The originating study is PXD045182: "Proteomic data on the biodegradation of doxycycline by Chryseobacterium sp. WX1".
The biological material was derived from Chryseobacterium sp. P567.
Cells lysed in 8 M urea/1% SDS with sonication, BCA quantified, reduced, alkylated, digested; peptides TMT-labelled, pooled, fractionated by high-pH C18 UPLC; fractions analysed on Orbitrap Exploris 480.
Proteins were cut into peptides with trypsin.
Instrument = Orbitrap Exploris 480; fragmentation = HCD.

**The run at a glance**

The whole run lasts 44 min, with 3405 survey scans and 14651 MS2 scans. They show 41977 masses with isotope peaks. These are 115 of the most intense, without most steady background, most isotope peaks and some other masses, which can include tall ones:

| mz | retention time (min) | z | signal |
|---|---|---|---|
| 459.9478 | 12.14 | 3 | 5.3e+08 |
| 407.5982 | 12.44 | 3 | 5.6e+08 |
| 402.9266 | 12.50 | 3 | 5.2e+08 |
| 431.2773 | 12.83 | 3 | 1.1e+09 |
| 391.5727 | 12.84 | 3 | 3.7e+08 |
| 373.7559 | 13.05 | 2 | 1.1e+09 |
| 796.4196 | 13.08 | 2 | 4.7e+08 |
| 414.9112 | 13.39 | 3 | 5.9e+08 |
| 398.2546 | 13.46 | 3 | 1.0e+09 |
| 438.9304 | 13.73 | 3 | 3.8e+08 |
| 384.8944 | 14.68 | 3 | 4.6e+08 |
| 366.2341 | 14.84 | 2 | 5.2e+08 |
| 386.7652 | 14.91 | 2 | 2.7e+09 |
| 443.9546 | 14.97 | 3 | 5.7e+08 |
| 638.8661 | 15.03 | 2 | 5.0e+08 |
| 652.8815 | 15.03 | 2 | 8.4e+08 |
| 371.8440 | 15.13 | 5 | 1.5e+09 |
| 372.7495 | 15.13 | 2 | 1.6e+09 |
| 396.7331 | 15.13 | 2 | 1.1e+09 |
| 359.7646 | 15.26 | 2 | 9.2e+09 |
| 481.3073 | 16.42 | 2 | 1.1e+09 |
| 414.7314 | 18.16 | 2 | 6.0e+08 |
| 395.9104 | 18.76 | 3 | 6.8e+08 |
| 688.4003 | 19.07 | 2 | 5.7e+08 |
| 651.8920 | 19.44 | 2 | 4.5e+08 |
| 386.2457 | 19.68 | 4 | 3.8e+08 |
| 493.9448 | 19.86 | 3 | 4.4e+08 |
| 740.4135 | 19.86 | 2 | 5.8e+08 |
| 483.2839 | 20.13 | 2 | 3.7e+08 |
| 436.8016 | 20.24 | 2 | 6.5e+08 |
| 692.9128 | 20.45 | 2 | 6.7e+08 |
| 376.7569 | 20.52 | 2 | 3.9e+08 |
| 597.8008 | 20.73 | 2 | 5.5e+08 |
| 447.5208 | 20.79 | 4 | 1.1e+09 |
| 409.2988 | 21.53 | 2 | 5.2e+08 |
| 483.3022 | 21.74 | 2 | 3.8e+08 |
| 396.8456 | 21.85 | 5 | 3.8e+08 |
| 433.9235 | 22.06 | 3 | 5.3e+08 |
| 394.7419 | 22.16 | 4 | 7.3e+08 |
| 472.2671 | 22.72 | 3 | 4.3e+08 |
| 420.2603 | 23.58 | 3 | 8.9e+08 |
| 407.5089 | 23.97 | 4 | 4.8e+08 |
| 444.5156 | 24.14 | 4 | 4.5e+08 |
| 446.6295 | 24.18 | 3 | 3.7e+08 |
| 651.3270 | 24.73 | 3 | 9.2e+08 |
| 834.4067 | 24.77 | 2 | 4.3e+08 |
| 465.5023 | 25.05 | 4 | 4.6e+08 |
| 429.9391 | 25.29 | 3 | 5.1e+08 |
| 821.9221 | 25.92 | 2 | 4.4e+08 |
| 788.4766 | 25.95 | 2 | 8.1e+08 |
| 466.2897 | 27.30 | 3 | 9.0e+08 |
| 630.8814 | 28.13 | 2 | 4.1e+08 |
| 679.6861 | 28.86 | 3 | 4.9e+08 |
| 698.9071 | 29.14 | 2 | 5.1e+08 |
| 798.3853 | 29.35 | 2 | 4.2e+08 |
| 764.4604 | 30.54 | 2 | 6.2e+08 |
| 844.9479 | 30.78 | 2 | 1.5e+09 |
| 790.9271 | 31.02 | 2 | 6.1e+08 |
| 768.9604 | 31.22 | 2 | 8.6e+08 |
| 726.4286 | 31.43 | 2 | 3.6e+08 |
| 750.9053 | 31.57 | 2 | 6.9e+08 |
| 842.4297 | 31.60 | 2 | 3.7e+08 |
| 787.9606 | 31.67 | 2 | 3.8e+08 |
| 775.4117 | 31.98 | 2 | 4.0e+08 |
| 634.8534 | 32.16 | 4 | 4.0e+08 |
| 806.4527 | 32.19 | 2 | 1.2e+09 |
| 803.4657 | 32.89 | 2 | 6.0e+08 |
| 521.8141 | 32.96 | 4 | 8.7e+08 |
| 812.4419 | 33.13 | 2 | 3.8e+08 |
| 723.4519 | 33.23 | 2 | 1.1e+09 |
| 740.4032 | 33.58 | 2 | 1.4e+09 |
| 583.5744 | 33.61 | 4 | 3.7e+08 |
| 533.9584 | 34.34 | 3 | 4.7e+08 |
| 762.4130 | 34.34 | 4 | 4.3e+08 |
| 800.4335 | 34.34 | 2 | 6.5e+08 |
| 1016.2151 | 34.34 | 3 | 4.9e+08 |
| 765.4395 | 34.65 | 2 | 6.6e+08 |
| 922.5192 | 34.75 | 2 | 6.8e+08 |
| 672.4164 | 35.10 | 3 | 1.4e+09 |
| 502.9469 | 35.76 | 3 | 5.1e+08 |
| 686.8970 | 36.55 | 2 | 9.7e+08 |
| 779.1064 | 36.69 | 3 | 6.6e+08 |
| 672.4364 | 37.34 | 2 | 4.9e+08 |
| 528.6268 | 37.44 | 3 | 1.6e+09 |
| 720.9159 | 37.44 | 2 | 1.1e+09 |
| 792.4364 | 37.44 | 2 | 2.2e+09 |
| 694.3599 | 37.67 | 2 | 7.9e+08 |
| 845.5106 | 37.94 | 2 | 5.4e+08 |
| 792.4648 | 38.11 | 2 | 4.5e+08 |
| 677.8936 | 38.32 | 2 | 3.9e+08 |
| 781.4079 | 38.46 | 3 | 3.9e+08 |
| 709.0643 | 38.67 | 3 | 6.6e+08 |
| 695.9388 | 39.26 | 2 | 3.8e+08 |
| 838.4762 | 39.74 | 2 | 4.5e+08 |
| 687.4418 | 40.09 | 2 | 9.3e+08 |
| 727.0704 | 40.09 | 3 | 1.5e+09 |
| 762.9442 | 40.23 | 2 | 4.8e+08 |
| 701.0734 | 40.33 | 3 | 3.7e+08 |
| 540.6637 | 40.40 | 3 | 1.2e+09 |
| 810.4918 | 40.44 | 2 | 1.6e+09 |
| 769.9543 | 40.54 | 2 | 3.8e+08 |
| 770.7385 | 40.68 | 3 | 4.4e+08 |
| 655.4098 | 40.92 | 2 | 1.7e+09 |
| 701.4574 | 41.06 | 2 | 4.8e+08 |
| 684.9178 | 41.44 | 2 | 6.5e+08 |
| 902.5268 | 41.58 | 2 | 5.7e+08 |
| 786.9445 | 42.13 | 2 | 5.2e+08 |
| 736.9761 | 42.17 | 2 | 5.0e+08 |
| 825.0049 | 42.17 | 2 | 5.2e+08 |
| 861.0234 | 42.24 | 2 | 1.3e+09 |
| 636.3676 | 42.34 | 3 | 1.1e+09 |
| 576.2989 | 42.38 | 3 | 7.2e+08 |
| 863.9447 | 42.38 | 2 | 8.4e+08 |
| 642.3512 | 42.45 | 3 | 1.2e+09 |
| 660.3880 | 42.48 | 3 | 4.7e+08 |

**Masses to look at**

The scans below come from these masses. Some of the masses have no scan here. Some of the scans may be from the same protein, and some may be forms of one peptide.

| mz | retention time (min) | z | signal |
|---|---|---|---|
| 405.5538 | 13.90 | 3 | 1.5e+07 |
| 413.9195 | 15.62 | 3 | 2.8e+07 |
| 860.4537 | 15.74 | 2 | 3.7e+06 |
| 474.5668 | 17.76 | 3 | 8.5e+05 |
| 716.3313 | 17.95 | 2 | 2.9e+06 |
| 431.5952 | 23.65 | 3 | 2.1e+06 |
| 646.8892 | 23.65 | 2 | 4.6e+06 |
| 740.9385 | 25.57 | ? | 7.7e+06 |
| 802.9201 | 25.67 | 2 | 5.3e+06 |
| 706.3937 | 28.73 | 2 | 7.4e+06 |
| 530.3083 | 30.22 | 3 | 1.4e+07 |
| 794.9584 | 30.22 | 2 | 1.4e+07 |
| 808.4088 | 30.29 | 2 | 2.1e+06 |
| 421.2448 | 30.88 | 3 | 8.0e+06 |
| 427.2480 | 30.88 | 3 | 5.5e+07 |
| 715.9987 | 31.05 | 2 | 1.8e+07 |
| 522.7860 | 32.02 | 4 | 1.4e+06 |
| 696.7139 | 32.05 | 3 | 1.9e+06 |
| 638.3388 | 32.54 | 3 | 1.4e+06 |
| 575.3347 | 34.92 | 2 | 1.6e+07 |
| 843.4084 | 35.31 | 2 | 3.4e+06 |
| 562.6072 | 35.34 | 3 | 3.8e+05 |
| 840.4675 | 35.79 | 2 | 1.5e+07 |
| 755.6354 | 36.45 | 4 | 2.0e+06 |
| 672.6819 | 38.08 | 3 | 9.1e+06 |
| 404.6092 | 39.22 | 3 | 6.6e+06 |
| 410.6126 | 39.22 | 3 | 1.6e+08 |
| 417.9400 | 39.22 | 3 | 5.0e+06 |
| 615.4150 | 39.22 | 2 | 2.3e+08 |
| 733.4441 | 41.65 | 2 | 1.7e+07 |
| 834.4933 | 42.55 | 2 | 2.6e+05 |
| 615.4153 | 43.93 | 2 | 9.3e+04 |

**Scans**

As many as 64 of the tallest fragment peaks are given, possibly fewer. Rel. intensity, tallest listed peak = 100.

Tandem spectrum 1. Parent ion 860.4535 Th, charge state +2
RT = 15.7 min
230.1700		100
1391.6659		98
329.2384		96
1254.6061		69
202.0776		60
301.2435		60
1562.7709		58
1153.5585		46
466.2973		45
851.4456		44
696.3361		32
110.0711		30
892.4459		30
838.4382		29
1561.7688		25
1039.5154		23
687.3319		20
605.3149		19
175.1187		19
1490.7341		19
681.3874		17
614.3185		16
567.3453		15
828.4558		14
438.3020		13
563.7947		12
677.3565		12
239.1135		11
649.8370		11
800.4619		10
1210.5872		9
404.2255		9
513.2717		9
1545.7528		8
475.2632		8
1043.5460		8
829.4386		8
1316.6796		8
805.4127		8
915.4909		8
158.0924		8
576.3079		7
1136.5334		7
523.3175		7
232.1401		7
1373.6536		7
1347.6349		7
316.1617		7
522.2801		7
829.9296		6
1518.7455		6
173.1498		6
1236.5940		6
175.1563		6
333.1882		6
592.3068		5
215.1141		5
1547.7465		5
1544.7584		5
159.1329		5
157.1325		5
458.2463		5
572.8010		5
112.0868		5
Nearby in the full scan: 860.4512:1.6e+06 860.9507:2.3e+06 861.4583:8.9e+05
Peptide: [TMT6plex]-VHTNFSQTTAATGR
Match probability: 0.99
Alternative assignments: none
Peak labels: 110.07 H immonium; 112.09 R-NH3 immonium; 158.09 y(1)-NH3; 175.12 y(1); 215.11 y(2)-NH3; 230.17 tag ion; 232.14 y(2); 239.11 int(HT); 301.24 a(1); 316.16 y(3)-NH3; 329.24 b(1); 333.19 y(3); 404.23 y(4); 438.30 a(2); 466.30 b(2); 475.26 y(5); 513.27 b(7)-H2O++; 522.28 b(7)++; 563.79 b(8)-H2O++; 567.35 b(3); 572.80 b(8)++; 576.31 y(6); 614.32 b(9)-H2O++; 649.84 b(10)-H2O++; 677.36 y(7); 681.39 b(4); 687.33 y(13)-H2O++; 696.34 y(13)++; 800.46 a(5); 805.41 y(8); 828.46 b(5); 851.45 precursor-H2O++; 892.45 y(9); 915.49 b(6); 1039.52 y(10); 1043.55 b(7); 1136.53 y(11)-NH3; 1153.56 y(11); 1236.59 y(12)-H2O; 1254.61 y(12); 1316.68 b(10); 1373.65 y(13)-H2O; 1391.67 y(13)

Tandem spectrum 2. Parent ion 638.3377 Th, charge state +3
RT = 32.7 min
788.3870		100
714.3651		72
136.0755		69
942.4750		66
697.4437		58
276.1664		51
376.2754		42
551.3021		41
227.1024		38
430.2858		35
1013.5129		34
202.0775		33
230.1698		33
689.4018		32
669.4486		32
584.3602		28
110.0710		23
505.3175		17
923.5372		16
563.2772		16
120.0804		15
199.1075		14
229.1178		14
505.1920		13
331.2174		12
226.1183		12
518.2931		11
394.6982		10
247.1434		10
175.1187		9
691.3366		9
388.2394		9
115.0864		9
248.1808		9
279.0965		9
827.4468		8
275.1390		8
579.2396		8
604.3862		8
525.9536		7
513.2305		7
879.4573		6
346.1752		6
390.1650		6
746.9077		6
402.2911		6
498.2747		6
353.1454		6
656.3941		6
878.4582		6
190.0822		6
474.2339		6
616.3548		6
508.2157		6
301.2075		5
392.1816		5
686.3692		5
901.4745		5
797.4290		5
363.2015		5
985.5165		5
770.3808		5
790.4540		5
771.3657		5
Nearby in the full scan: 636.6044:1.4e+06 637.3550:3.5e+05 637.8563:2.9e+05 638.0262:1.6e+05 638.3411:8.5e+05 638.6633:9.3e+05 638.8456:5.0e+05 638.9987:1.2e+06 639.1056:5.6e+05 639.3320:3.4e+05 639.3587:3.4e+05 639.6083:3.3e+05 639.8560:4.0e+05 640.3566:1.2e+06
Peptide: [TMT6plex]-ASYYINAIPQTADTR
Match probability: 0.99
Alternative assignments: none
Peak labels: 136.08 Y immonium; 175.12 y(1); 230.17 tag ion; 276.17 y(2); 301.21 b(1); 346.18 y(6)++; 388.24 b(2); 394.70 y(7)++; 513.23 int(PQTAD); 551.30 b(3); 563.28 y(5); 686.37 a(4); 691.34 y(6); 714.37 b(4); 770.38 y(7)-H2O; 771.37 y(7)-NH3; 788.39 y(7); 827.45 b(5); 901.47 y(8)

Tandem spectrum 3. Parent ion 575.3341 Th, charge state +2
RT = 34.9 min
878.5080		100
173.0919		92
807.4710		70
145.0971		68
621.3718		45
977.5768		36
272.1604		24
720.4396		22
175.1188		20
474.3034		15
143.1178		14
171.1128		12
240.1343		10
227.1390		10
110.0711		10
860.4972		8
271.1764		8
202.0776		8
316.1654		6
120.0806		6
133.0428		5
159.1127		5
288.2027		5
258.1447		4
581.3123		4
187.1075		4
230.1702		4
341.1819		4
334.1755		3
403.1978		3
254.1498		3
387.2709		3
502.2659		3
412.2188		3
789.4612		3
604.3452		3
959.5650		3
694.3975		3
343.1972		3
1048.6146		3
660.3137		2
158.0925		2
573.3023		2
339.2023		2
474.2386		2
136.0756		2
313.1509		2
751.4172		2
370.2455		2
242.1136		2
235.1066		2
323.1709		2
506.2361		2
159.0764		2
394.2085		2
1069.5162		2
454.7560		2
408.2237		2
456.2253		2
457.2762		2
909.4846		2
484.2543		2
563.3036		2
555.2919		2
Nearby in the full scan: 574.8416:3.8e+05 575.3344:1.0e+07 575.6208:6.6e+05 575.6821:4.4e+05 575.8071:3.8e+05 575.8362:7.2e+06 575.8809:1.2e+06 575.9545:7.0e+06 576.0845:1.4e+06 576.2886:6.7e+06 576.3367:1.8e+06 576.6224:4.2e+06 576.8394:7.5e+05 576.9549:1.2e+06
Peptide: TAVASVFSVIR
Match probability: 0.99
Alternative assignments: none
Peak labels: 120.08 F immonium; 143.12 int(AV-CO); 145.10 a(2); 158.09 y(1)-NH3; 159.08 int(AS); 159.11 int(SV-CO); 171.11 int(AV); 173.09 b(2); 175.12 y(1); 187.11 int(SV); 235.11 int(FS); 240.13 int(VAS-H2O); 254.15 b(3)-H2O; 258.14 int(VAS); 271.18 y(2)-NH3; 272.16 b(3); 288.20 y(2); 316.17 int(SVF-H2O); 334.18 int(SVF); 343.20 b(4); 370.25 y(3)-NH3; 387.27 y(3); 412.22 b(5)-H2O; 457.28 y(4)-NH3; 474.30 y(4); 604.35 y(5)-NH3; 621.37 y(5); 720.44 y(6); 789.46 y(7)-H2O; 807.47 y(7); 860.50 y(8)-H2O; 878.51 y(8); 959.57 y(9)-H2O; 977.58 y(9); 1048.61 y(10)

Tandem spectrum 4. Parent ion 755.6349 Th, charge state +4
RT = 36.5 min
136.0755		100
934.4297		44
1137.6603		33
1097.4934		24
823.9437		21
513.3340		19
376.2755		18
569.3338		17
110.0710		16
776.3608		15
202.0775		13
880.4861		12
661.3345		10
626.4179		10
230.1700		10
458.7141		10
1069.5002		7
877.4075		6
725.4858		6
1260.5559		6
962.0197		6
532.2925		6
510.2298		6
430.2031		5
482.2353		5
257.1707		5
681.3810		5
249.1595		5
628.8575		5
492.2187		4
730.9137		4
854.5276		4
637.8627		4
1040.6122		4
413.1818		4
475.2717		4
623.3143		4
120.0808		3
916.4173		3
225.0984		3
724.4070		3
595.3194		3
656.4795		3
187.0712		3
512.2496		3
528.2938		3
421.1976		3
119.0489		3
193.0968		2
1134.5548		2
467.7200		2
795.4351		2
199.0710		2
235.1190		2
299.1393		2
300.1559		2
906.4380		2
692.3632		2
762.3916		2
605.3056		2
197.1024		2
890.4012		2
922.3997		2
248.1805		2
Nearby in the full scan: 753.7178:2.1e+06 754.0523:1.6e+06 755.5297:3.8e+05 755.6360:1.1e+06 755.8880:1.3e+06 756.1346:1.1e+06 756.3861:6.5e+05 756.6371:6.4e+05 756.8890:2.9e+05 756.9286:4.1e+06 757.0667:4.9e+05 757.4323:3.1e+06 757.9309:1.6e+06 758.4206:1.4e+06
Peptide: [TMT6plex]-GSTGEDTGYYLGEVSHPWEVLHK[TMT6plex]
Match probability: 0.99
Alternative assignments: none
Peak labels: 110.07 H immonium; 136.08 Y immonium; 187.07 int(GE); 197.10 int(SH-CO); 225.10 int(SH); 230.17 tag ion; 235.12 int(HP); 257.17 y(2)++; 300.16 int(LGE); 376.28 y(1); 413.18 int(PWE); 421.20 int(HPW); 475.27 b(3); 512.25 int(PWEV); 513.33 y(2); 532.29 b(4); 569.33 y(7)++; 626.42 y(3); 628.86 y(8)-H2O++; 637.86 y(8)++; 661.33 b(5); 681.38 y(9)++; 725.49 y(4); 730.91 y(10)++; 762.39 int(PWEVLH); 776.36 b(6); 795.44 y(11)++; 823.94 y(12)++; 854.53 y(5); 877.41 b(7); 880.49 y(13)++; 906.44 a(8); 916.42 b(8)-H2O; 934.43 b(8); 962.02 y(14)++; 1040.61 y(6); 1069.50 a(9); 1097.49 b(9); 1137.66 y(7); 1260.56 b(10)

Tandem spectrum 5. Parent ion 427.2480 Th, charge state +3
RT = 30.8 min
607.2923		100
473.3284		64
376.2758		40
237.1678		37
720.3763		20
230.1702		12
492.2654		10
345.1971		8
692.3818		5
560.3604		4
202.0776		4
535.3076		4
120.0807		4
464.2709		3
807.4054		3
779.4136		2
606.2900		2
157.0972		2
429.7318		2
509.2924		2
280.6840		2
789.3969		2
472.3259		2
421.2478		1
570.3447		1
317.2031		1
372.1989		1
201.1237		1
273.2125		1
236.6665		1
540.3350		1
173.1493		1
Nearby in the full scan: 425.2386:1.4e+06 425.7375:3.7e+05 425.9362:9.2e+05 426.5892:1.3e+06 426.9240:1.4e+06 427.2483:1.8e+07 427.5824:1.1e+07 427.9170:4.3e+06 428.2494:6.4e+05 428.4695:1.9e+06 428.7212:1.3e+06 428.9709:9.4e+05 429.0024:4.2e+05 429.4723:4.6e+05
Peptide: [TMT6plex]-DFDLSPK[TMT6plex]
Match probability: 0.99
Alternative assignments: none
Peak labels: 120.08 F immonium; 201.12 int(LS); 230.17 tag ion; 237.17 y(2)++; 280.68 y(3)++; 317.20 a(1); 345.20 b(1); 376.28 y(1); 421.25 precursor-H2O+++; 464.27 a(2); 473.33 y(2); 492.27 b(2); 560.36 y(3); 607.29 b(3); 692.38 a(4); 720.38 b(4); 779.41 a(5); 789.40 b(5)-H2O; 807.41 b(5)

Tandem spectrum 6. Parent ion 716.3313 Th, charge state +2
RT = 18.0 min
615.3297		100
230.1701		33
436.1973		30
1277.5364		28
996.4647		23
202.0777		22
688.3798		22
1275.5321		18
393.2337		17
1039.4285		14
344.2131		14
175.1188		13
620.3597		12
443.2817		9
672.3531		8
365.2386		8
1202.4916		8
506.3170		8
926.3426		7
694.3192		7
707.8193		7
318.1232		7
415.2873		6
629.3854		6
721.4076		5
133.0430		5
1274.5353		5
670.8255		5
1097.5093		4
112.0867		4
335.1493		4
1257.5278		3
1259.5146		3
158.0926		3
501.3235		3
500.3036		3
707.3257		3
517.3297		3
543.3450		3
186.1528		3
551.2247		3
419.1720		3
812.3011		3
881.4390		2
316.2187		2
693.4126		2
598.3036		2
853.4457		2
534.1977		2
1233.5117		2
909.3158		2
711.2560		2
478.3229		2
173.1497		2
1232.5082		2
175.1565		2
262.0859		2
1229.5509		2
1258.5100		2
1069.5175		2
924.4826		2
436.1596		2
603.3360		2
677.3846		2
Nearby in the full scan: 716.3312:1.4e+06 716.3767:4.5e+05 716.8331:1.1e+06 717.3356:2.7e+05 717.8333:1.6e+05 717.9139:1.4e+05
Peptide: [TMT6plex]-YLNTC[Carbamidomethyl]DTC[Carbamidomethyl]R
Match probability: 0.99
Alternative assignments: none
Peak labels: 112.09 R-NH3 immonium; 133.04 C(cam) immonium; 158.09 y(1)-NH3; 175.12 y(1); 230.17 tag ion; 318.12 y(2)-NH3; 335.15 y(2); 365.24 a(1); 393.23 b(1); 419.17 y(3)-NH3; 436.20 y(3); 478.32 a(2); 506.32 b(2); 534.20 y(4)-NH3; 551.22 y(4); 603.34 b(3)-NH3; 620.36 b(3); 693.41 a(4); 707.33 precursor-H2O++; 707.82 precursor-NH3++; 711.26 y(5); 721.41 b(4); 812.30 y(6); 853.45 a(5); 881.44 b(5); 909.32 y(7)-NH3; 926.34 y(7); 996.46 b(6); 1039.43 y(8); 1069.52 a(7); 1097.51 b(7)

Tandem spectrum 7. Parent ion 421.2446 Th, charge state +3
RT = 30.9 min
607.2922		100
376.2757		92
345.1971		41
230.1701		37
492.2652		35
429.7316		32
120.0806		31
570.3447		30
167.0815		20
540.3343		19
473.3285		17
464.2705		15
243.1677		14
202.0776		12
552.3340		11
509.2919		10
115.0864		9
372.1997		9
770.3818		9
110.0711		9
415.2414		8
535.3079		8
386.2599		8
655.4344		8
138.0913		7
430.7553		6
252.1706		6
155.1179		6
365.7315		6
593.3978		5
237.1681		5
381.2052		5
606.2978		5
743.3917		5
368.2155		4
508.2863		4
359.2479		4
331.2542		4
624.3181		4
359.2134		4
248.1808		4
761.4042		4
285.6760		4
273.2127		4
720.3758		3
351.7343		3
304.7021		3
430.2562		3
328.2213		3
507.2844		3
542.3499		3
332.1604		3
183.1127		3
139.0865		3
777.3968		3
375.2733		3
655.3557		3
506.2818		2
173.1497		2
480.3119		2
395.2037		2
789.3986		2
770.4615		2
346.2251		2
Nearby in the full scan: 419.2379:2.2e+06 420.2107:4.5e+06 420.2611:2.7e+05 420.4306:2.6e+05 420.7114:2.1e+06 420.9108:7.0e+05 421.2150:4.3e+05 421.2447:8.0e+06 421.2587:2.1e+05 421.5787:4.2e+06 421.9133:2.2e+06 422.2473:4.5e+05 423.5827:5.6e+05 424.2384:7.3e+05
Relative to scan 5, the neutral mass is about 18.01 Da lighter. The peaks in common include scan 5's b(1), b(2), b(3), b(4), y(1), y(2) and y(2)++. Shifted by that mass: scan 5's b(5) to 789.40, y(3) to 542.35.
Peptide: [TMT6plex]-DFDLS[Dehydrated]PK[TMT6plex]
Match probability: 0.90
Alternative assignments: none
Peak labels: 120.08 F immonium; 139.09 int(S[Dehydrated]P-CO); 155.12 int(LS[Dehydrated]-CO); 167.08 int(S[Dehydrated]P); 183.11 int(LS[Dehydrated]); 230.17 tag ion; 237.17 y(2)++; 328.22 y(4)++; 345.20 b(1); 359.25 y(1)-NH3; 376.28 y(1); 415.24 precursor-H2O+++; 464.27 a(2); 473.33 y(2); 492.27 b(2); 542.35 y(3); 607.29 b(3); 655.43 y(4); 720.38 b(4); 761.40 a(5); 770.46 y(5); 789.40 b(5)

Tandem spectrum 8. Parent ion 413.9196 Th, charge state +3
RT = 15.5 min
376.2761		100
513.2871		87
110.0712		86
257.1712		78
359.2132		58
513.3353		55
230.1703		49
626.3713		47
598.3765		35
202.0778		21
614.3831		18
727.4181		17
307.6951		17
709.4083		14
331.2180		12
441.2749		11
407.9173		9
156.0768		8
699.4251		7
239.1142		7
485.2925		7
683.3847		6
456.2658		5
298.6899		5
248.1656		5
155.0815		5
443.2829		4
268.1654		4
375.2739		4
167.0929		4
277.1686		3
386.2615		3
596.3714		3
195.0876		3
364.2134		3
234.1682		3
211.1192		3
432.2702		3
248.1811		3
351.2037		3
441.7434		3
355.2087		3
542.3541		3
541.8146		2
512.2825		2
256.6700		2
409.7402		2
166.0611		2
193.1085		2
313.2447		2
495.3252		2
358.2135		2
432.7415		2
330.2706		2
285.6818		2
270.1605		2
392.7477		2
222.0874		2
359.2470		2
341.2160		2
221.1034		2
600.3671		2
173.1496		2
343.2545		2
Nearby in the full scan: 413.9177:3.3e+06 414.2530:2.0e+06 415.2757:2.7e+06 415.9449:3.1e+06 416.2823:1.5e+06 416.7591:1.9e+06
Peptide: [TMT6plex]-EPGLTHK[TMT6plex]
Match probability: 0.99
Alternative assignments: none
Peak labels: 110.07 H immonium; 155.08 int(PG); 211.12 int(TH-CO); 221.10 int(TH-H2O); 230.17 tag ion; 239.11 int(TH); 257.17 y(2)++; 268.17 int(PGL); 298.69 y(3)-H2O++; 307.70 y(3)++; 331.22 a(1); 359.21 b(1); 359.25 y(1)-NH3; 376.28 y(1); 392.75 y(5)++; 407.92 precursor-H2O+++; 432.27 y(6)-H2O++; 432.74 b(6)++; 441.27 y(6)++; 456.27 b(2); 485.29 a(3); 495.33 y(2)-H2O; 513.29 b(3); 513.34 y(2); 596.37 y(3)-H2O; 598.38 a(4); 614.38 y(3); 626.37 b(4); 699.43 a(5); 709.41 b(5)-H2O; 727.42 b(5)

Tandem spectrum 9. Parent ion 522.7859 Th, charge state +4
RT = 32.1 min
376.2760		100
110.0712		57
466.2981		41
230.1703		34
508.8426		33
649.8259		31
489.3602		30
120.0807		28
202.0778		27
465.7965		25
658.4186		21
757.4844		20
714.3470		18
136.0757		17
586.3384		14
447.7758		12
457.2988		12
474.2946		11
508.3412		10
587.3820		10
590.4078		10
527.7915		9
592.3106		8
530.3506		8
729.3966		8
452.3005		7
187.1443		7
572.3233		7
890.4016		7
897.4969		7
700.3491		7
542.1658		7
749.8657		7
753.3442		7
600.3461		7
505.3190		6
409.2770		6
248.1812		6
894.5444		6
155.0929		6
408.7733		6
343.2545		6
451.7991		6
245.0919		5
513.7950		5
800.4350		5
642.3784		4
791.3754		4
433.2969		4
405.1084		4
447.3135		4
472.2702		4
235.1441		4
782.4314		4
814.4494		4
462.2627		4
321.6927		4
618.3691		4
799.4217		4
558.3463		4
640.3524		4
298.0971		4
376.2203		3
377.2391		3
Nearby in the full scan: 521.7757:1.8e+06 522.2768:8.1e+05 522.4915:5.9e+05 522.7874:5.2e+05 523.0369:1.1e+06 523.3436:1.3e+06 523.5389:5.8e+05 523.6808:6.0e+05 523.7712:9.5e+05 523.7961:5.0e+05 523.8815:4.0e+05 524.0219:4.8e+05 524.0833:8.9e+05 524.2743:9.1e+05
Peptide: [TMT6plex]-MLIAVHC[Carbamidomethyl]EDEATIK[TMT6plex]
Match probability: 0.98
Alternative assignments: none
Peak labels: 110.07 H immonium; 230.17 tag ion; 298.10 int(HC[Carbamidomethyl]); 376.28 y(1); 405.11 int(C[Carbamidomethyl]ED); 447.78 b(6)++; 474.29 b(2); 489.36 y(2); 527.79 b(7)++; 542.17 int(HC[Carbamidomethyl]ED); 587.38 b(3); 590.41 y(3); 592.31 b(8)++; 649.83 b(9)++; 658.42 b(4); 714.35 b(10)++; 749.87 b(11)++; 757.48 b(5); 894.54 b(6)

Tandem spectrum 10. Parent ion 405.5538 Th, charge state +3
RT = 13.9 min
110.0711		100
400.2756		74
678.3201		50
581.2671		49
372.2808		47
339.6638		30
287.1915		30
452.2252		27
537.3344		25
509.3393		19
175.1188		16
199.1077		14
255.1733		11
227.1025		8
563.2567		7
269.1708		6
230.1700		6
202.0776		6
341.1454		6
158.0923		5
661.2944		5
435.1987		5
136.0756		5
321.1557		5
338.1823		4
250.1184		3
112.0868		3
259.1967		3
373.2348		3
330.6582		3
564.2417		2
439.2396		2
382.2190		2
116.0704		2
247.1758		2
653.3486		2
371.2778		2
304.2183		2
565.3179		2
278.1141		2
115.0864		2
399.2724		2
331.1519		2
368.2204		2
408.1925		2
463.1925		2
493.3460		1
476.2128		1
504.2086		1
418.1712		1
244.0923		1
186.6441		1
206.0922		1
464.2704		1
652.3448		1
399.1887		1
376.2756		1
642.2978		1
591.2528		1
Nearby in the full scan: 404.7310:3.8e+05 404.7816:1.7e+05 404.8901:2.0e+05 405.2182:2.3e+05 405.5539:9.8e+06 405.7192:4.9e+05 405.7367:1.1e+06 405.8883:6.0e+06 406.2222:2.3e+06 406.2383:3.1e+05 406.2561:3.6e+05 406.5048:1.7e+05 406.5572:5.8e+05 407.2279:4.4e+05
Peptide: [TMT6plex]-GIHPENYR
Match probability: 0.99
Alternative assignments: none
Peak labels: 110.07 H immonium; 112.09 R-NH3 immonium; 136.08 Y immonium; 158.09 y(1)-NH3; 175.12 y(1); 199.11 int(PE-CO); 227.10 int(PE); 230.17 tag ion; 244.09 int(EN); 250.12 int(NY-CO); 259.20 a(1); 269.17 b(3)++; 278.11 int(NY); 287.19 b(1); 321.16 y(2)-NH3; 330.66 y(5)-H2O++; 331.15 y(5)-NH3++; 338.18 y(2); 339.66 y(5)++; 341.15 int(PEN); 372.28 a(2); 382.22 b(5)++; 399.19 y(6)-H2O++; 400.28 b(2); 408.19 y(6)++; 435.20 y(3)-NH3; 439.24 b(6)++; 452.23 y(3); 504.21 int(PENY); 509.34 a(3); 537.33 b(3); 563.26 y(4)-H2O; 564.24 y(4)-NH3; 581.27 y(4); 661.29 y(5)-NH3; 678.32 y(5)

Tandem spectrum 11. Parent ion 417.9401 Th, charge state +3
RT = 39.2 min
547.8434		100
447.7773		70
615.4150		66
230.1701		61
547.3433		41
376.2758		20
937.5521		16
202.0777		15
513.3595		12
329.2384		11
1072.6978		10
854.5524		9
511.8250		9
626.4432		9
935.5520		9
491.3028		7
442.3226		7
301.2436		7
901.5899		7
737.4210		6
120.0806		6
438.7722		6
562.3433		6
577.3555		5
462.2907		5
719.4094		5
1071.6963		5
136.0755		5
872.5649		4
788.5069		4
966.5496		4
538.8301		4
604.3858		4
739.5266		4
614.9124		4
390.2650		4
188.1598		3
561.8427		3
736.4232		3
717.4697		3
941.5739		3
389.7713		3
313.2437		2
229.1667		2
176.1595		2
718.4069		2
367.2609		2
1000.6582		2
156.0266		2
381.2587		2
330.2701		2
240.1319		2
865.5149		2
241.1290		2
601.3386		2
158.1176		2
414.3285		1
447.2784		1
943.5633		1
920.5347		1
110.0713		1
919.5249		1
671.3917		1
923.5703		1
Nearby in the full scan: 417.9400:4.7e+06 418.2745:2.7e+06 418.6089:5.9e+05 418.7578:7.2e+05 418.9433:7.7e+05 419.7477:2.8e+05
Peptide: [TMT6plex]-VIALLDK[TMT6plex] and a sodium ion in place of a proton (+21.982 Da), position not fixed by the fragments
Match probability: 0.40
Alternative assignments: another sequence or form - 0.60
Peak labels: 230.17 tag ion; 301.24 a(1); 329.24 b(1); 376.28 y(1); 414.33 a(2); 442.32 b(2); 462.29 y(6)++; 513.36 b(3); 626.44 b(4); 739.53 b(5); 923.57 y(6)

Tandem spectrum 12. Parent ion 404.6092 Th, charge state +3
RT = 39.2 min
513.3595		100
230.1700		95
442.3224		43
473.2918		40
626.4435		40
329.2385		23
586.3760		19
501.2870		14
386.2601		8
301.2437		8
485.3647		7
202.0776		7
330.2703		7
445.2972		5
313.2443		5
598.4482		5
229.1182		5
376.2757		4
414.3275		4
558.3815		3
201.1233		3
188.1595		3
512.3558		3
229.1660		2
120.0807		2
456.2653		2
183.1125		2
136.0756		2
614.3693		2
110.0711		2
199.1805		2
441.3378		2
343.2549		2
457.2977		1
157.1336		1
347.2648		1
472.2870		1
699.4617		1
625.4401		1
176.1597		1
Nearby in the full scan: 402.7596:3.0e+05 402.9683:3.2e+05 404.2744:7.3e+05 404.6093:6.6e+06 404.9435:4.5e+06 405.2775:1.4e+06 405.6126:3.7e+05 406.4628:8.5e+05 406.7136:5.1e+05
Peptide: [TMT6plex]-VIALLD[Dehydrated]K[TMT6plex]
Match probability: 0.90
Alternative assignments: none
Peak labels: 230.17 tag ion; 301.24 a(1); 329.24 b(1); 376.28 y(1); 414.33 a(2); 442.32 b(2); 456.27 y(2)-NH3; 473.29 y(2); 485.36 a(3); 513.36 b(3); 586.38 y(3); 598.45 a(4); 626.44 b(4); 699.46 y(4)

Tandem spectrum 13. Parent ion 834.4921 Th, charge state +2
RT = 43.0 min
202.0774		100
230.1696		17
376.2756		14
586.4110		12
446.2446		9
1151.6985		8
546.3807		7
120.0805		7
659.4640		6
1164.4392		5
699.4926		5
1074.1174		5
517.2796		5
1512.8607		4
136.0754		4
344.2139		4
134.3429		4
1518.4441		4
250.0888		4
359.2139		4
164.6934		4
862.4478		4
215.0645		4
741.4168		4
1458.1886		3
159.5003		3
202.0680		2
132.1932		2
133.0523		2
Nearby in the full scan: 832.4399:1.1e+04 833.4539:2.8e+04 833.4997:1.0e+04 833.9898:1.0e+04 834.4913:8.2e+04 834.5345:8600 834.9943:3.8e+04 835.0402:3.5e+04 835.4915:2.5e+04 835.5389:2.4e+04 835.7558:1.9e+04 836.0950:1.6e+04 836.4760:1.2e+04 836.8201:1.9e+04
Peptide: [TMT6plex]-ESAPFTFLGLK[TMT6plex]
Match probability: 0.95
Alternative assignments: none
Peak labels: 120.08 F immonium; 230.17 tag ion; 359.21 b(1); 376.28 y(1); 446.24 b(2); 517.28 b(3); 546.38 y(3); 659.46 y(4); 862.45 b(6); 1151.70 y(8)

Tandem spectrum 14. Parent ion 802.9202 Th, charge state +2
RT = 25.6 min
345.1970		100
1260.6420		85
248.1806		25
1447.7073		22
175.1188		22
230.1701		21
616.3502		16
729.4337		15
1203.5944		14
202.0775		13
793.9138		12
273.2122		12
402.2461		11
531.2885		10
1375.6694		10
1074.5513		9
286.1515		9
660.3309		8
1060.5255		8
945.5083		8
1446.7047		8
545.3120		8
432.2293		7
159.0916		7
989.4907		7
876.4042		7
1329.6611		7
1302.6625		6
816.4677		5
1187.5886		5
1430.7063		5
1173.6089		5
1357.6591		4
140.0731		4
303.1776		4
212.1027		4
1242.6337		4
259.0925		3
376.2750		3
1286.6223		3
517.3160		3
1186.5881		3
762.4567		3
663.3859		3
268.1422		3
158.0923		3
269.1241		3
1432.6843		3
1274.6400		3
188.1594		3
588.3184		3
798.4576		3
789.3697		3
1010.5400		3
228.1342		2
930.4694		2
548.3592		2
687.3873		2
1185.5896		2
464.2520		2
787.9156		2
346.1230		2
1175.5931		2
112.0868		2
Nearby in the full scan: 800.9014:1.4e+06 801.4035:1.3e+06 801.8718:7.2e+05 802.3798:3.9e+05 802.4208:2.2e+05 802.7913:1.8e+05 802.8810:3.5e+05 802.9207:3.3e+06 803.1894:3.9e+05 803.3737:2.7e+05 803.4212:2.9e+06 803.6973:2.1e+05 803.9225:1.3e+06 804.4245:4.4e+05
Peptide: [TMT6plex]-N[Deamidated]SLALSEEEVQR
Match probability: 0.50
Alternative assignments: [TMT6plex]-N[Deamidated]SIALSEEEVQR - 0.50
Peak labels (top candidate): 112.09 R-NH3 immonium; 158.09 y(1)-NH3; 175.12 y(1); 228.13 int(VQ); 230.17 tag ion; 259.09 int(EE); 286.15 y(2)-NH3; 303.18 y(2); 345.20 b(1); 346.12 int(SEE); 402.25 y(3); 432.23 b(2); 517.32 a(3); 531.29 y(4); 545.31 b(3); 616.35 b(4); 660.33 y(5); 729.43 b(5); 789.37 y(6); 793.91 precursor-H2O++; 798.46 b(6)-H2O; 816.47 b(6); 876.40 y(7); 945.51 b(7); 989.49 y(8); 1060.53 y(9); 1074.55 b(8); 1173.61 y(10); 1175.59 a(9); 1185.59 b(9)-H2O; 1186.59 b(9)-H2O iso1; 1203.59 b(9); 1242.63 y(11)-H2O; 1260.64 y(11); 1302.66 b(10)

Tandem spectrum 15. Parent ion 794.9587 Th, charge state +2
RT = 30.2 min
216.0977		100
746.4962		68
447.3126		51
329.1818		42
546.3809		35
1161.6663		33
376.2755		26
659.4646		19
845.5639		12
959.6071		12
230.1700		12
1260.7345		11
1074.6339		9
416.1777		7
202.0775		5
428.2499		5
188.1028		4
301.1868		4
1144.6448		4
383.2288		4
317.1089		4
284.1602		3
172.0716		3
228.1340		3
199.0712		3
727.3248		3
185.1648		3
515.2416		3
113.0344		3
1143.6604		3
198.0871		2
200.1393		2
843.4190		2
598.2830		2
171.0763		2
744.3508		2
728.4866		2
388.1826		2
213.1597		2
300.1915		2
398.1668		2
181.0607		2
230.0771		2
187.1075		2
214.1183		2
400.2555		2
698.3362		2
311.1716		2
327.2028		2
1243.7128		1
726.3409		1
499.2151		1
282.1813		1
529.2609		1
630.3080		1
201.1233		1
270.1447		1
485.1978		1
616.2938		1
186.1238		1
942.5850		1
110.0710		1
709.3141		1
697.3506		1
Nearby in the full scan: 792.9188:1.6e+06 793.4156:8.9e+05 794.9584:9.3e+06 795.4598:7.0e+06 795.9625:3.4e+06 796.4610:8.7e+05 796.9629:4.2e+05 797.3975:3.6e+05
Peptide: TNIVSDNVSLVAK[TMT6plex]
Match probability: 0.99
Alternative assignments: none
Peak labels: 185.16 int(IV-CO); 186.12 int(NV-CO); 187.11 int(VS); 188.10 a(2); 198.09 b(2)-H2O; 199.07 b(2)-NH3; 200.14 int(NI-CO); 201.12 int(SL); 213.16 int(IV); 214.12 int(NV); 216.10 b(2); 228.13 int(NI); 230.08 int(DN); 230.17 tag ion; 282.18 int(IVS-H2O); 300.19 int(IVS); 301.19 a(3); 311.17 b(3)-H2O; 317.11 int(SDN); 327.20 int(NIV); 329.18 b(3); 376.28 y(1); 400.26 a(4); 416.18 int(VSDN); 428.25 b(4); 447.31 y(2); 546.38 y(3); 630.31 b(6); 659.46 y(4); 726.34 b(7)-H2O; 727.32 b(7)-NH3; 728.49 y(5)-H2O; 744.35 b(7); 746.50 y(5); 843.42 b(8); 845.56 y(6); 942.59 y(7)-NH3; 959.61 y(7); 1074.63 y(8); 1143.66 y(9)-H2O; 1144.64 y(9)-NH3; 1161.67 y(9); 1243.71 y(10)-NH3; 1260.73 y(10)

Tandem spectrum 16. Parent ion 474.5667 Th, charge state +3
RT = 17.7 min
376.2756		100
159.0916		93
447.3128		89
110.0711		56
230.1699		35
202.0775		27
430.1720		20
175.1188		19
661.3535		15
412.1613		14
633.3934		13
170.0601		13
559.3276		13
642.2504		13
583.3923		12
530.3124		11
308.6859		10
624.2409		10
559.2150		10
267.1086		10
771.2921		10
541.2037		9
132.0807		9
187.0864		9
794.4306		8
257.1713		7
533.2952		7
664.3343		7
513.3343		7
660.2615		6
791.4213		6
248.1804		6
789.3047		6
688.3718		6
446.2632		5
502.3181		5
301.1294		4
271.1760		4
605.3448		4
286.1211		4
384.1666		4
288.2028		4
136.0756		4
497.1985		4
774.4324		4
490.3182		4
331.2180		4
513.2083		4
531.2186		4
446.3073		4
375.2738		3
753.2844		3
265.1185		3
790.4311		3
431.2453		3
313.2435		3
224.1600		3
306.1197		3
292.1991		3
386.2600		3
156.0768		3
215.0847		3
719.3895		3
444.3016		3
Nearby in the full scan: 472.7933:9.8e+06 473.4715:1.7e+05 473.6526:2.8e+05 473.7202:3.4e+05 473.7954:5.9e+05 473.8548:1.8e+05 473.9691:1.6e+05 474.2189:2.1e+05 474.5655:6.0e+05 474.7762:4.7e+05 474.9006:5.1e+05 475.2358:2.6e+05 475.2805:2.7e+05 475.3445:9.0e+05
Peptide: EYHETEWAK[TMT6plex]
Match probability: 0.99
Alternative assignments: none
Peak labels: 110.07 H immonium; 136.08 Y immonium; 159.09 W immonium; 224.16 y(2)++; 230.17 tag ion; 265.12 a(2); 267.11 int(HE); 301.13 int(YH); 308.69 y(3)-NH3++; 376.28 y(1); 412.16 b(3)-H2O; 430.17 b(3); 447.31 y(2); 497.20 int(HETE); 531.22 a(4); 541.20 b(4)-H2O; 559.22 b(4); 633.39 y(3); 642.25 b(5)-H2O; 660.26 b(5); 771.29 b(6)-H2O; 789.30 b(6)

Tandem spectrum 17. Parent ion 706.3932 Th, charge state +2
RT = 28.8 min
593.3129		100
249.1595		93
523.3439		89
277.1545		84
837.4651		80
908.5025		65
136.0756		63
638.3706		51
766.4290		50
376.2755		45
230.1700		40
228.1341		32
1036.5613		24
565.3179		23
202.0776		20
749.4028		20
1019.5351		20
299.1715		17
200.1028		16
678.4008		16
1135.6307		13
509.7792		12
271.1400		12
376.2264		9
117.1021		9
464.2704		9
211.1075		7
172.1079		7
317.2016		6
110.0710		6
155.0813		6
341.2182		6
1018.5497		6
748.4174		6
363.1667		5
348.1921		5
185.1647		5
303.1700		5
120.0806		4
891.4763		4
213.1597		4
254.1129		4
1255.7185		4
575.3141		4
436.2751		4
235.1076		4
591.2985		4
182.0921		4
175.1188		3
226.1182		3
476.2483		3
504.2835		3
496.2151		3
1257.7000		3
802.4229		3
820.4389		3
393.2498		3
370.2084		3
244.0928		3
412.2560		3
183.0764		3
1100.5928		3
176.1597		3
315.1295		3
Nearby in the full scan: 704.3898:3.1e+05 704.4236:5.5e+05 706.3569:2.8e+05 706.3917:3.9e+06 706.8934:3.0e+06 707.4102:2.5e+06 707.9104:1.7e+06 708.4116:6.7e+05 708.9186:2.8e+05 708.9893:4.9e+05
Peptide: YLVQAAQDFK[TMT6plex]
Match probability: 0.99
Alternative assignments: none
Peak labels: 120.08 F immonium; 136.08 Y immonium; 172.11 int(QA-CO); 185.16 int(LV-CO); 200.10 int(QA); 213.16 int(LV); 228.13 int(VQ); 230.17 tag ion; 244.09 int(QD); 249.16 a(2); 271.14 int(QAA); 277.15 b(2); 299.17 int(VQA); 315.13 int(AQD); 341.22 int(LVQ); 370.21 int(VQAA); 376.23 b(3); 376.28 y(1); 412.26 int(LVQA); 504.28 b(4); 509.78 y(7)-H2O++; 523.34 y(2); 575.31 b(5); 638.37 y(3); 748.42 y(4)-H2O; 749.40 y(4)-NH3; 766.43 y(4); 820.44 y(5)-NH3; 837.47 y(5); 891.48 y(6)-NH3; 908.50 y(6); 1018.55 y(7)-H2O; 1019.54 y(7)-NH3; 1036.56 y(7); 1135.63 y(8)

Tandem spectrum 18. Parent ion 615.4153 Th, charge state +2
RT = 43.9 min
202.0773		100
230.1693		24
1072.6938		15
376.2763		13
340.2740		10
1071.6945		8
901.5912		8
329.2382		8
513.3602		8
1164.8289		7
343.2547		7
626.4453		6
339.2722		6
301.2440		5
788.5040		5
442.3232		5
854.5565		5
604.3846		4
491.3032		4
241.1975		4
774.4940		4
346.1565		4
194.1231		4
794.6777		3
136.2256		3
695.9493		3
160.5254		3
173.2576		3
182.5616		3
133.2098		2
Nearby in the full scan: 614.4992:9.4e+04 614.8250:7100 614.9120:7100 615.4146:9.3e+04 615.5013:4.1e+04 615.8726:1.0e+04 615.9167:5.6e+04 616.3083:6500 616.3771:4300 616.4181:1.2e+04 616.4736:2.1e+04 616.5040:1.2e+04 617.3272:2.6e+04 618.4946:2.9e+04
Relative to scan 12, the neutral mass is about 18.01 Da heavier. Recurring here: that scan's b(1), b(2), b(3), b(4) and y(1). Moved by the same mass: that scan's y(2) to 491.30, y(3) to 604.38.
Peptide: [TMT6plex]-VIALLDK[TMT6plex]
Match probability: 0.98
Alternative assignments: none
Peak labels: 230.17 tag ion; 301.24 a(1); 329.24 b(1); 376.28 y(1); 442.32 b(2); 491.30 y(2); 513.36 b(3); 604.38 y(3); 626.45 b(4); 788.50 y(5); 854.56 b(6); 901.59 y(6)

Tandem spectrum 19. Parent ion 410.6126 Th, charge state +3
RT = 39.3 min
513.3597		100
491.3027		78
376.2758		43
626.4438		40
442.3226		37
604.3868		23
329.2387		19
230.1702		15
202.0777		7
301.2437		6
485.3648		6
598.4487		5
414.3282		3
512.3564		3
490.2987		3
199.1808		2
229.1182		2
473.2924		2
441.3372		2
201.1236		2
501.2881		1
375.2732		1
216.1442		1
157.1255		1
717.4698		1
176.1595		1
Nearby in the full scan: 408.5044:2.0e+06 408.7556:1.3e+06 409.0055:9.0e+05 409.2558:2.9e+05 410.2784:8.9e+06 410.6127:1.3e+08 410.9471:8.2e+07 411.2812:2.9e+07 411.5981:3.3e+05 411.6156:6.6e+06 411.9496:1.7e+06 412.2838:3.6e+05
The same neutral mass as scan 18, in a different charge state, but 5 min earlier. Shared peaks include that scan's b(1), b(2), b(3), b(4), y(1), y(2) and y(3).
Peptide: [TMT6plex]-VIALLDK[TMT6plex]
Match probability: 0.99
Alternative assignments: none
Peak labels: 201.12 int(LD-CO); 229.12 int(LD); 230.17 tag ion; 301.24 a(1); 329.24 b(1); 376.28 y(1); 414.33 a(2); 442.32 b(2); 473.29 y(2)-H2O; 485.36 a(3); 491.30 y(2); 513.36 b(3); 598.45 a(4); 604.39 y(3); 626.44 b(4); 717.47 y(4)

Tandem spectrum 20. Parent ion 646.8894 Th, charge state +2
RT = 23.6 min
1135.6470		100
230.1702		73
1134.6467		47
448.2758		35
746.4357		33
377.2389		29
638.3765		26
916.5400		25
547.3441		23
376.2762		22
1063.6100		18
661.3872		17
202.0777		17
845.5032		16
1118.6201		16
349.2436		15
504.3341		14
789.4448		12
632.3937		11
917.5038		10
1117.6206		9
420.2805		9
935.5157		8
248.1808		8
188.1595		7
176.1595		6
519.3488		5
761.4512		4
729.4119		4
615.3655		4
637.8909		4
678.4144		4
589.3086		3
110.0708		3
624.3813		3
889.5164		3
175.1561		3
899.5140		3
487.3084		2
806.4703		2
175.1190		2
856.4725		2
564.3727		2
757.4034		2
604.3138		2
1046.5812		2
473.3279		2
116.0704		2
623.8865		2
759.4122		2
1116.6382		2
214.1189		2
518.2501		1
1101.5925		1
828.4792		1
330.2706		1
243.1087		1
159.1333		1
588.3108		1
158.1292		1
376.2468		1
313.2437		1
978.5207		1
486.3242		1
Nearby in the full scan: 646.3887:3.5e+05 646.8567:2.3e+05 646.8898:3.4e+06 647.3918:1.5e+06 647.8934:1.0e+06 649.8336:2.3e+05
Peptide: [TMT6plex]-FAVNQQK[TMT6plex]
Match probability: 0.99
Alternative assignments: none
Peak labels: 214.12 int(VN); 230.17 tag ion; 243.11 int(NQ); 349.24 a(1); 376.28 y(1); 377.24 b(1); 420.28 a(2); 448.28 b(2); 486.32 y(2)-H2O; 487.31 y(2)-NH3; 504.33 y(2); 519.35 a(3); 547.34 b(3); 615.37 y(3)-NH3; 632.39 y(3); 637.89 precursor-H2O++; 638.38 precursor-NH3++; 661.39 b(4); 729.41 y(4)-NH3; 746.44 y(4); 761.45 a(5); 789.44 b(5); 828.48 y(5)-NH3; 845.50 y(5); 899.51 y(6)-NH3; 916.54 y(6); 917.50 b(6)

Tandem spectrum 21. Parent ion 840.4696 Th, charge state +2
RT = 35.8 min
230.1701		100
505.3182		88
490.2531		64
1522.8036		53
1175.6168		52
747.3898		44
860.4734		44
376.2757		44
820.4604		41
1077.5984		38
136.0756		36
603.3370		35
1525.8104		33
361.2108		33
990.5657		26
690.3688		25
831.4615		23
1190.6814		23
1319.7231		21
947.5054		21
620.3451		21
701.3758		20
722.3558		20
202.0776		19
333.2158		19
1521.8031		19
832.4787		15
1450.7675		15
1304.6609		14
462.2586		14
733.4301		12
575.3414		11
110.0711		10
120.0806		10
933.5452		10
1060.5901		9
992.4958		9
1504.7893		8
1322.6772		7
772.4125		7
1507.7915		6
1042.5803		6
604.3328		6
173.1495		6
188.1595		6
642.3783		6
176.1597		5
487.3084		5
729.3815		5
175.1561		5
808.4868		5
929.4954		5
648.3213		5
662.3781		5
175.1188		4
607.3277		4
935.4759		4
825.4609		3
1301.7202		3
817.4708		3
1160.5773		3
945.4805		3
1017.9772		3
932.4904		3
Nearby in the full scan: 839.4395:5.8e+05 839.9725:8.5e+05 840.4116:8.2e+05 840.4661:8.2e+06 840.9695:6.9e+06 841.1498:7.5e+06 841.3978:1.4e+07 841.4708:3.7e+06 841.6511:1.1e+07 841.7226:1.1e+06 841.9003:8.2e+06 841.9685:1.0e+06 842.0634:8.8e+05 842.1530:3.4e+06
Peptide: [TMT6plex]-M[Oxidation]ELAGISLDEK[TMT6plex]
Match probability: 0.99
Alternative assignments: none
Peak labels: 230.17 tag ion; 376.28 y(1); 487.31 y(2)-H2O; 505.32 y(2); 620.35 y(3); 662.38 a(4); 690.37 b(4); 729.38 b(5)-H2O; 733.43 y(4); 747.39 b(5); 820.46 y(5); 831.46 precursor-H2O++; 832.48 a(6); 860.47 b(6); 929.50 b(7)-H2O; 933.55 y(6); 947.51 b(7); 990.57 y(7); 1042.58 b(8)-H2O; 1060.59 b(8); 1175.62 b(9); 1304.66 b(10)

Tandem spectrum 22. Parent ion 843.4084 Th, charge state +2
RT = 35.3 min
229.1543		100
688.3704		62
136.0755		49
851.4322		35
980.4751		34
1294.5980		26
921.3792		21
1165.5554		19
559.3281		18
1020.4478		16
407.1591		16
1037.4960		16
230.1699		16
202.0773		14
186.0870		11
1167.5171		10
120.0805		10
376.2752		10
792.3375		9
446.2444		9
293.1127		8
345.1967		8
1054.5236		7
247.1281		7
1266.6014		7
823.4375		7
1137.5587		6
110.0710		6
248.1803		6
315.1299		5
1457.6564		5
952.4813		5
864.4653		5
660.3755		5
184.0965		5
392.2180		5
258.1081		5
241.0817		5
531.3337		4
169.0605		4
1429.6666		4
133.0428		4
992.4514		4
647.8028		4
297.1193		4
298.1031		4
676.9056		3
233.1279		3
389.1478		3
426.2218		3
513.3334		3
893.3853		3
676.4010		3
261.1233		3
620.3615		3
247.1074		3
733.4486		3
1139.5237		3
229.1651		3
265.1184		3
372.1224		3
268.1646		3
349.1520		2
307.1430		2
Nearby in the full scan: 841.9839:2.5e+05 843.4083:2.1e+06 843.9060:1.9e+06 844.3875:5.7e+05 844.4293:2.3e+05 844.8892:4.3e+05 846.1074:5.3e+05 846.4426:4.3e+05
Peptide: [TMT6plex]-DTIEYEGQEYPL
Match probability: 0.99
Alternative assignments: none
Peak labels: 136.08 Y immonium; 186.09 int(GQ); 229.15 y(2); 230.17 tag ion; 233.13 int(YP-CO); 258.11 int(QE); 261.12 int(YP); 265.12 int(EY-CO); 293.11 int(EY); 297.12 int(EGQ-H2O); 315.13 int(EGQ); 345.20 b(1); 392.22 y(3); 446.24 b(2); 531.33 a(3); 559.33 b(3); 660.38 a(4); 688.37 b(4); 823.44 a(5); 851.43 b(5); 952.48 a(6); 980.48 b(6); 1037.50 b(7); 1137.56 a(8); 1165.56 b(8); 1266.60 a(9); 1294.60 b(9); 1429.67 a(10); 1457.66 b(10)

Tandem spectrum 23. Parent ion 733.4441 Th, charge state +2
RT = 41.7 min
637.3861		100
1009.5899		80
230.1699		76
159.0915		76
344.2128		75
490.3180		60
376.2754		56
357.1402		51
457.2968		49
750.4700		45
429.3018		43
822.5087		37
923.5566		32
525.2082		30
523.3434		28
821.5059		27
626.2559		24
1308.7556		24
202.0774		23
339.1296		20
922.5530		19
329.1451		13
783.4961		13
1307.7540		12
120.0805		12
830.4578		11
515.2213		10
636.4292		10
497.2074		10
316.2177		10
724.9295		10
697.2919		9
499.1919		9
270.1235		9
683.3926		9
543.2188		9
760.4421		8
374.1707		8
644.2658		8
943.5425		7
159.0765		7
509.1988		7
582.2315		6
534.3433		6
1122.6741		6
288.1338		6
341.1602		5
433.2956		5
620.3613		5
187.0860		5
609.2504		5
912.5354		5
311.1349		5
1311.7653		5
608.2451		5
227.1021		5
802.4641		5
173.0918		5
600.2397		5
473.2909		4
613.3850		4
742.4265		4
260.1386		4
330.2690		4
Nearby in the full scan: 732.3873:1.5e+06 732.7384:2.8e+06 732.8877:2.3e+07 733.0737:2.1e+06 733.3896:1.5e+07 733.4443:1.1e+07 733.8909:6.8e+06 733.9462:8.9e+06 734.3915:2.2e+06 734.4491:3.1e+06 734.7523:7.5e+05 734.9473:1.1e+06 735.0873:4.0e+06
Peptide: [TMT6plex]-NIPEFIFK[TMT6plex]
Match probability: 0.99
Alternative assignments: none
Peak labels: 120.08 F immonium; 230.17 tag ion; 316.22 a(1); 344.21 b(1); 374.17 int(PEF); 376.28 y(1); 429.30 a(2); 457.30 b(2); 523.34 y(2); 636.43 y(3); 683.39 b(4); 724.93 precursor-NH3++; 783.50 y(4); 802.46 a(5); 830.46 b(5); 912.54 y(5); 943.54 b(6); 1009.59 y(6); 1122.67 y(7)

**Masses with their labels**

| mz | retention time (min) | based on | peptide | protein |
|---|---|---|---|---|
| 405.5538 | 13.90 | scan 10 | [TMT6plex]-GIHPENYR | rpmE2 |
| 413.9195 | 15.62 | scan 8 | [TMT6plex]-EPGLTHK[TMT6plex] | Dihydroorotase (A0A411DSK7) |
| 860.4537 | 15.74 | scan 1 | [TMT6plex]-VHTNFSQTTAATGR | polA |
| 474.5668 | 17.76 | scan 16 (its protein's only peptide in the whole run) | EYHETEWAK[TMT6plex] | Pirin family protein (A0A411DQ38) (rests on one peptide) |
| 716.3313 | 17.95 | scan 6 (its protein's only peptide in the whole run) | [TMT6plex]-YLNTC[Carbamidomethyl]DTC[Carbamidomethyl]R | Arsenate reductase (A0A0N0IXK7) (rests on one peptide) |
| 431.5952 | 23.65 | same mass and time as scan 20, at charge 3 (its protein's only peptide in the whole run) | [TMT6plex]-FAVNQQK[TMT6plex] | AAA family ATPase (A0A0N0ZUK8) (rests on one peptide) |
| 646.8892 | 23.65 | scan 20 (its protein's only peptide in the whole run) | [TMT6plex]-FAVNQQK[TMT6plex] | AAA family ATPase (A0A0N0ZUK8) (rests on one peptide) |
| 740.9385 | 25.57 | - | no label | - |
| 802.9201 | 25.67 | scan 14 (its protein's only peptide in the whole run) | [TMT6plex]-N[Deamidated]SLALSEEEVQR (I or L uncertain) | a variant or close relative of gltX (rests on one peptide) |
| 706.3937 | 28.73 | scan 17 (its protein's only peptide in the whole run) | YLVQAAQDFK[TMT6plex] | Uncharacterized protein (A0A411DPA4) (rests on one peptide) |
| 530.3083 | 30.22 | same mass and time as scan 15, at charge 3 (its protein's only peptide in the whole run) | TNIVSDNVSLVAK[TMT6plex] | cmk (rests on one peptide) |
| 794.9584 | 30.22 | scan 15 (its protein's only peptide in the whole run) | TNIVSDNVSLVAK[TMT6plex] | cmk (rests on one peptide) |
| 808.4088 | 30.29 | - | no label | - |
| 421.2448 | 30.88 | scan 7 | [TMT6plex]-DFDLS[Dehydrated]PK[TMT6plex] | a variant or close relative of Linear amide C-N hydrolase (A0A411DJC6) |
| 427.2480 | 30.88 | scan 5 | [TMT6plex]-DFDLSPK[TMT6plex] | a variant or close relative of Linear amide C-N hydrolase (A0A411DJC6) |
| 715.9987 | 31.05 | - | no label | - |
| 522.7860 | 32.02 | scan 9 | [TMT6plex]-MLIAVHC[Carbamidomethyl]EDEATIK[TMT6plex] | a variant or close relative of Dihydroorotase (A0A411DSK7) |
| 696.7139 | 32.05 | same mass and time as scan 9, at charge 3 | [TMT6plex]-MLIAVHC[Carbamidomethyl]EDEATIK[TMT6plex] | a variant or close relative of Dihydroorotase (A0A411DSK7) |
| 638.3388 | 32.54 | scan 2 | [TMT6plex]-ASYYINAIPQTADTR | Linear amide C-N hydrolase (A0A411DJC6) |
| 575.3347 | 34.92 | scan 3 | TAVASVFSVIR | Linear amide C-N hydrolase (A0A411DJC6) |
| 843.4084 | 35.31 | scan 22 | [TMT6plex]-DTIEYEGQEYPL | rpmE2 |
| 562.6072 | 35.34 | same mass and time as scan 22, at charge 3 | [TMT6plex]-DTIEYEGQEYPL | rpmE2 |
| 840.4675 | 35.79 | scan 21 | [TMT6plex]-M[Oxidation]ELAGISLDEK[TMT6plex] | polA |
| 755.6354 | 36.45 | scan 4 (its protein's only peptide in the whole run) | [TMT6plex]-GSTGEDTGYYLGEVSHPWEVLHK[TMT6plex] | Type 1 glutamine amidotransferase domain-containing protein (A0A411DU44) (rests on one peptide) |
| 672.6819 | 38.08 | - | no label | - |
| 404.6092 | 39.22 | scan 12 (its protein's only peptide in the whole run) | [TMT6plex]-VIALLD[Dehydrated]K[TMT6plex] | rpsT (rests on one peptide) |
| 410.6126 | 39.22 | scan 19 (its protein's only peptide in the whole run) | [TMT6plex]-VIALLDK[TMT6plex] | rpsT (rests on one peptide) |
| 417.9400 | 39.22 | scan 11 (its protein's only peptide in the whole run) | [TMT6plex]-VIALLDK[TMT6plex] + a sodium ion in place of a proton (+21.982 Da) (site open) (only a guess) | rpsT, if the peptide is right (rests on one peptide) |
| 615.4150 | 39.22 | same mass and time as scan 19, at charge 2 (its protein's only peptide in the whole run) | [TMT6plex]-VIALLDK[TMT6plex] | rpsT (rests on one peptide) |
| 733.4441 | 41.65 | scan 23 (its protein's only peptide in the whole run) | [TMT6plex]-NIPEFIFK[TMT6plex] | SDR family NAD(P)-dependent oxidoreductase (A0A411DQW2) (rests on one peptide) |
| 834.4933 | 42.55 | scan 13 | [TMT6plex]-ESAPFTFLGLK[TMT6plex] | Linear amide C-N hydrolase (A0A411DJC6) |
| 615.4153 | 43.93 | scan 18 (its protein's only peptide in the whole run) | [TMT6plex]-VIALLDK[TMT6plex] | rpsT (rests on one peptide) |

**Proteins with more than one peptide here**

- Scans 1 and 21: 2 peptides of DNA polymerase I (polA, A0A411DN72, Chryseobacterium indologenes). These scans cover residues 555-565 and 671-684 of its 944 residues.
- Scans 2, 3, 5, 7 and 13: 4 peptides of Linear amide C-N hydrolase (EU348_04590, A0A411DJC6, Chryseobacterium indologenes) or of its close relatives.
- Scans 8 and 9: 2 peptides of Dihydroorotase (EU348_19890, A0A411DSK7, Chryseobacterium indologenes) or of its close relatives.
- Scans 10 and 22: 2 peptides of Large ribosomal subunit protein bL31B (rpmE2, A0A1N7QWA3, Chryseobacterium gambrini). These scans cover residues 4-11 and 34-45 of its 83 residues.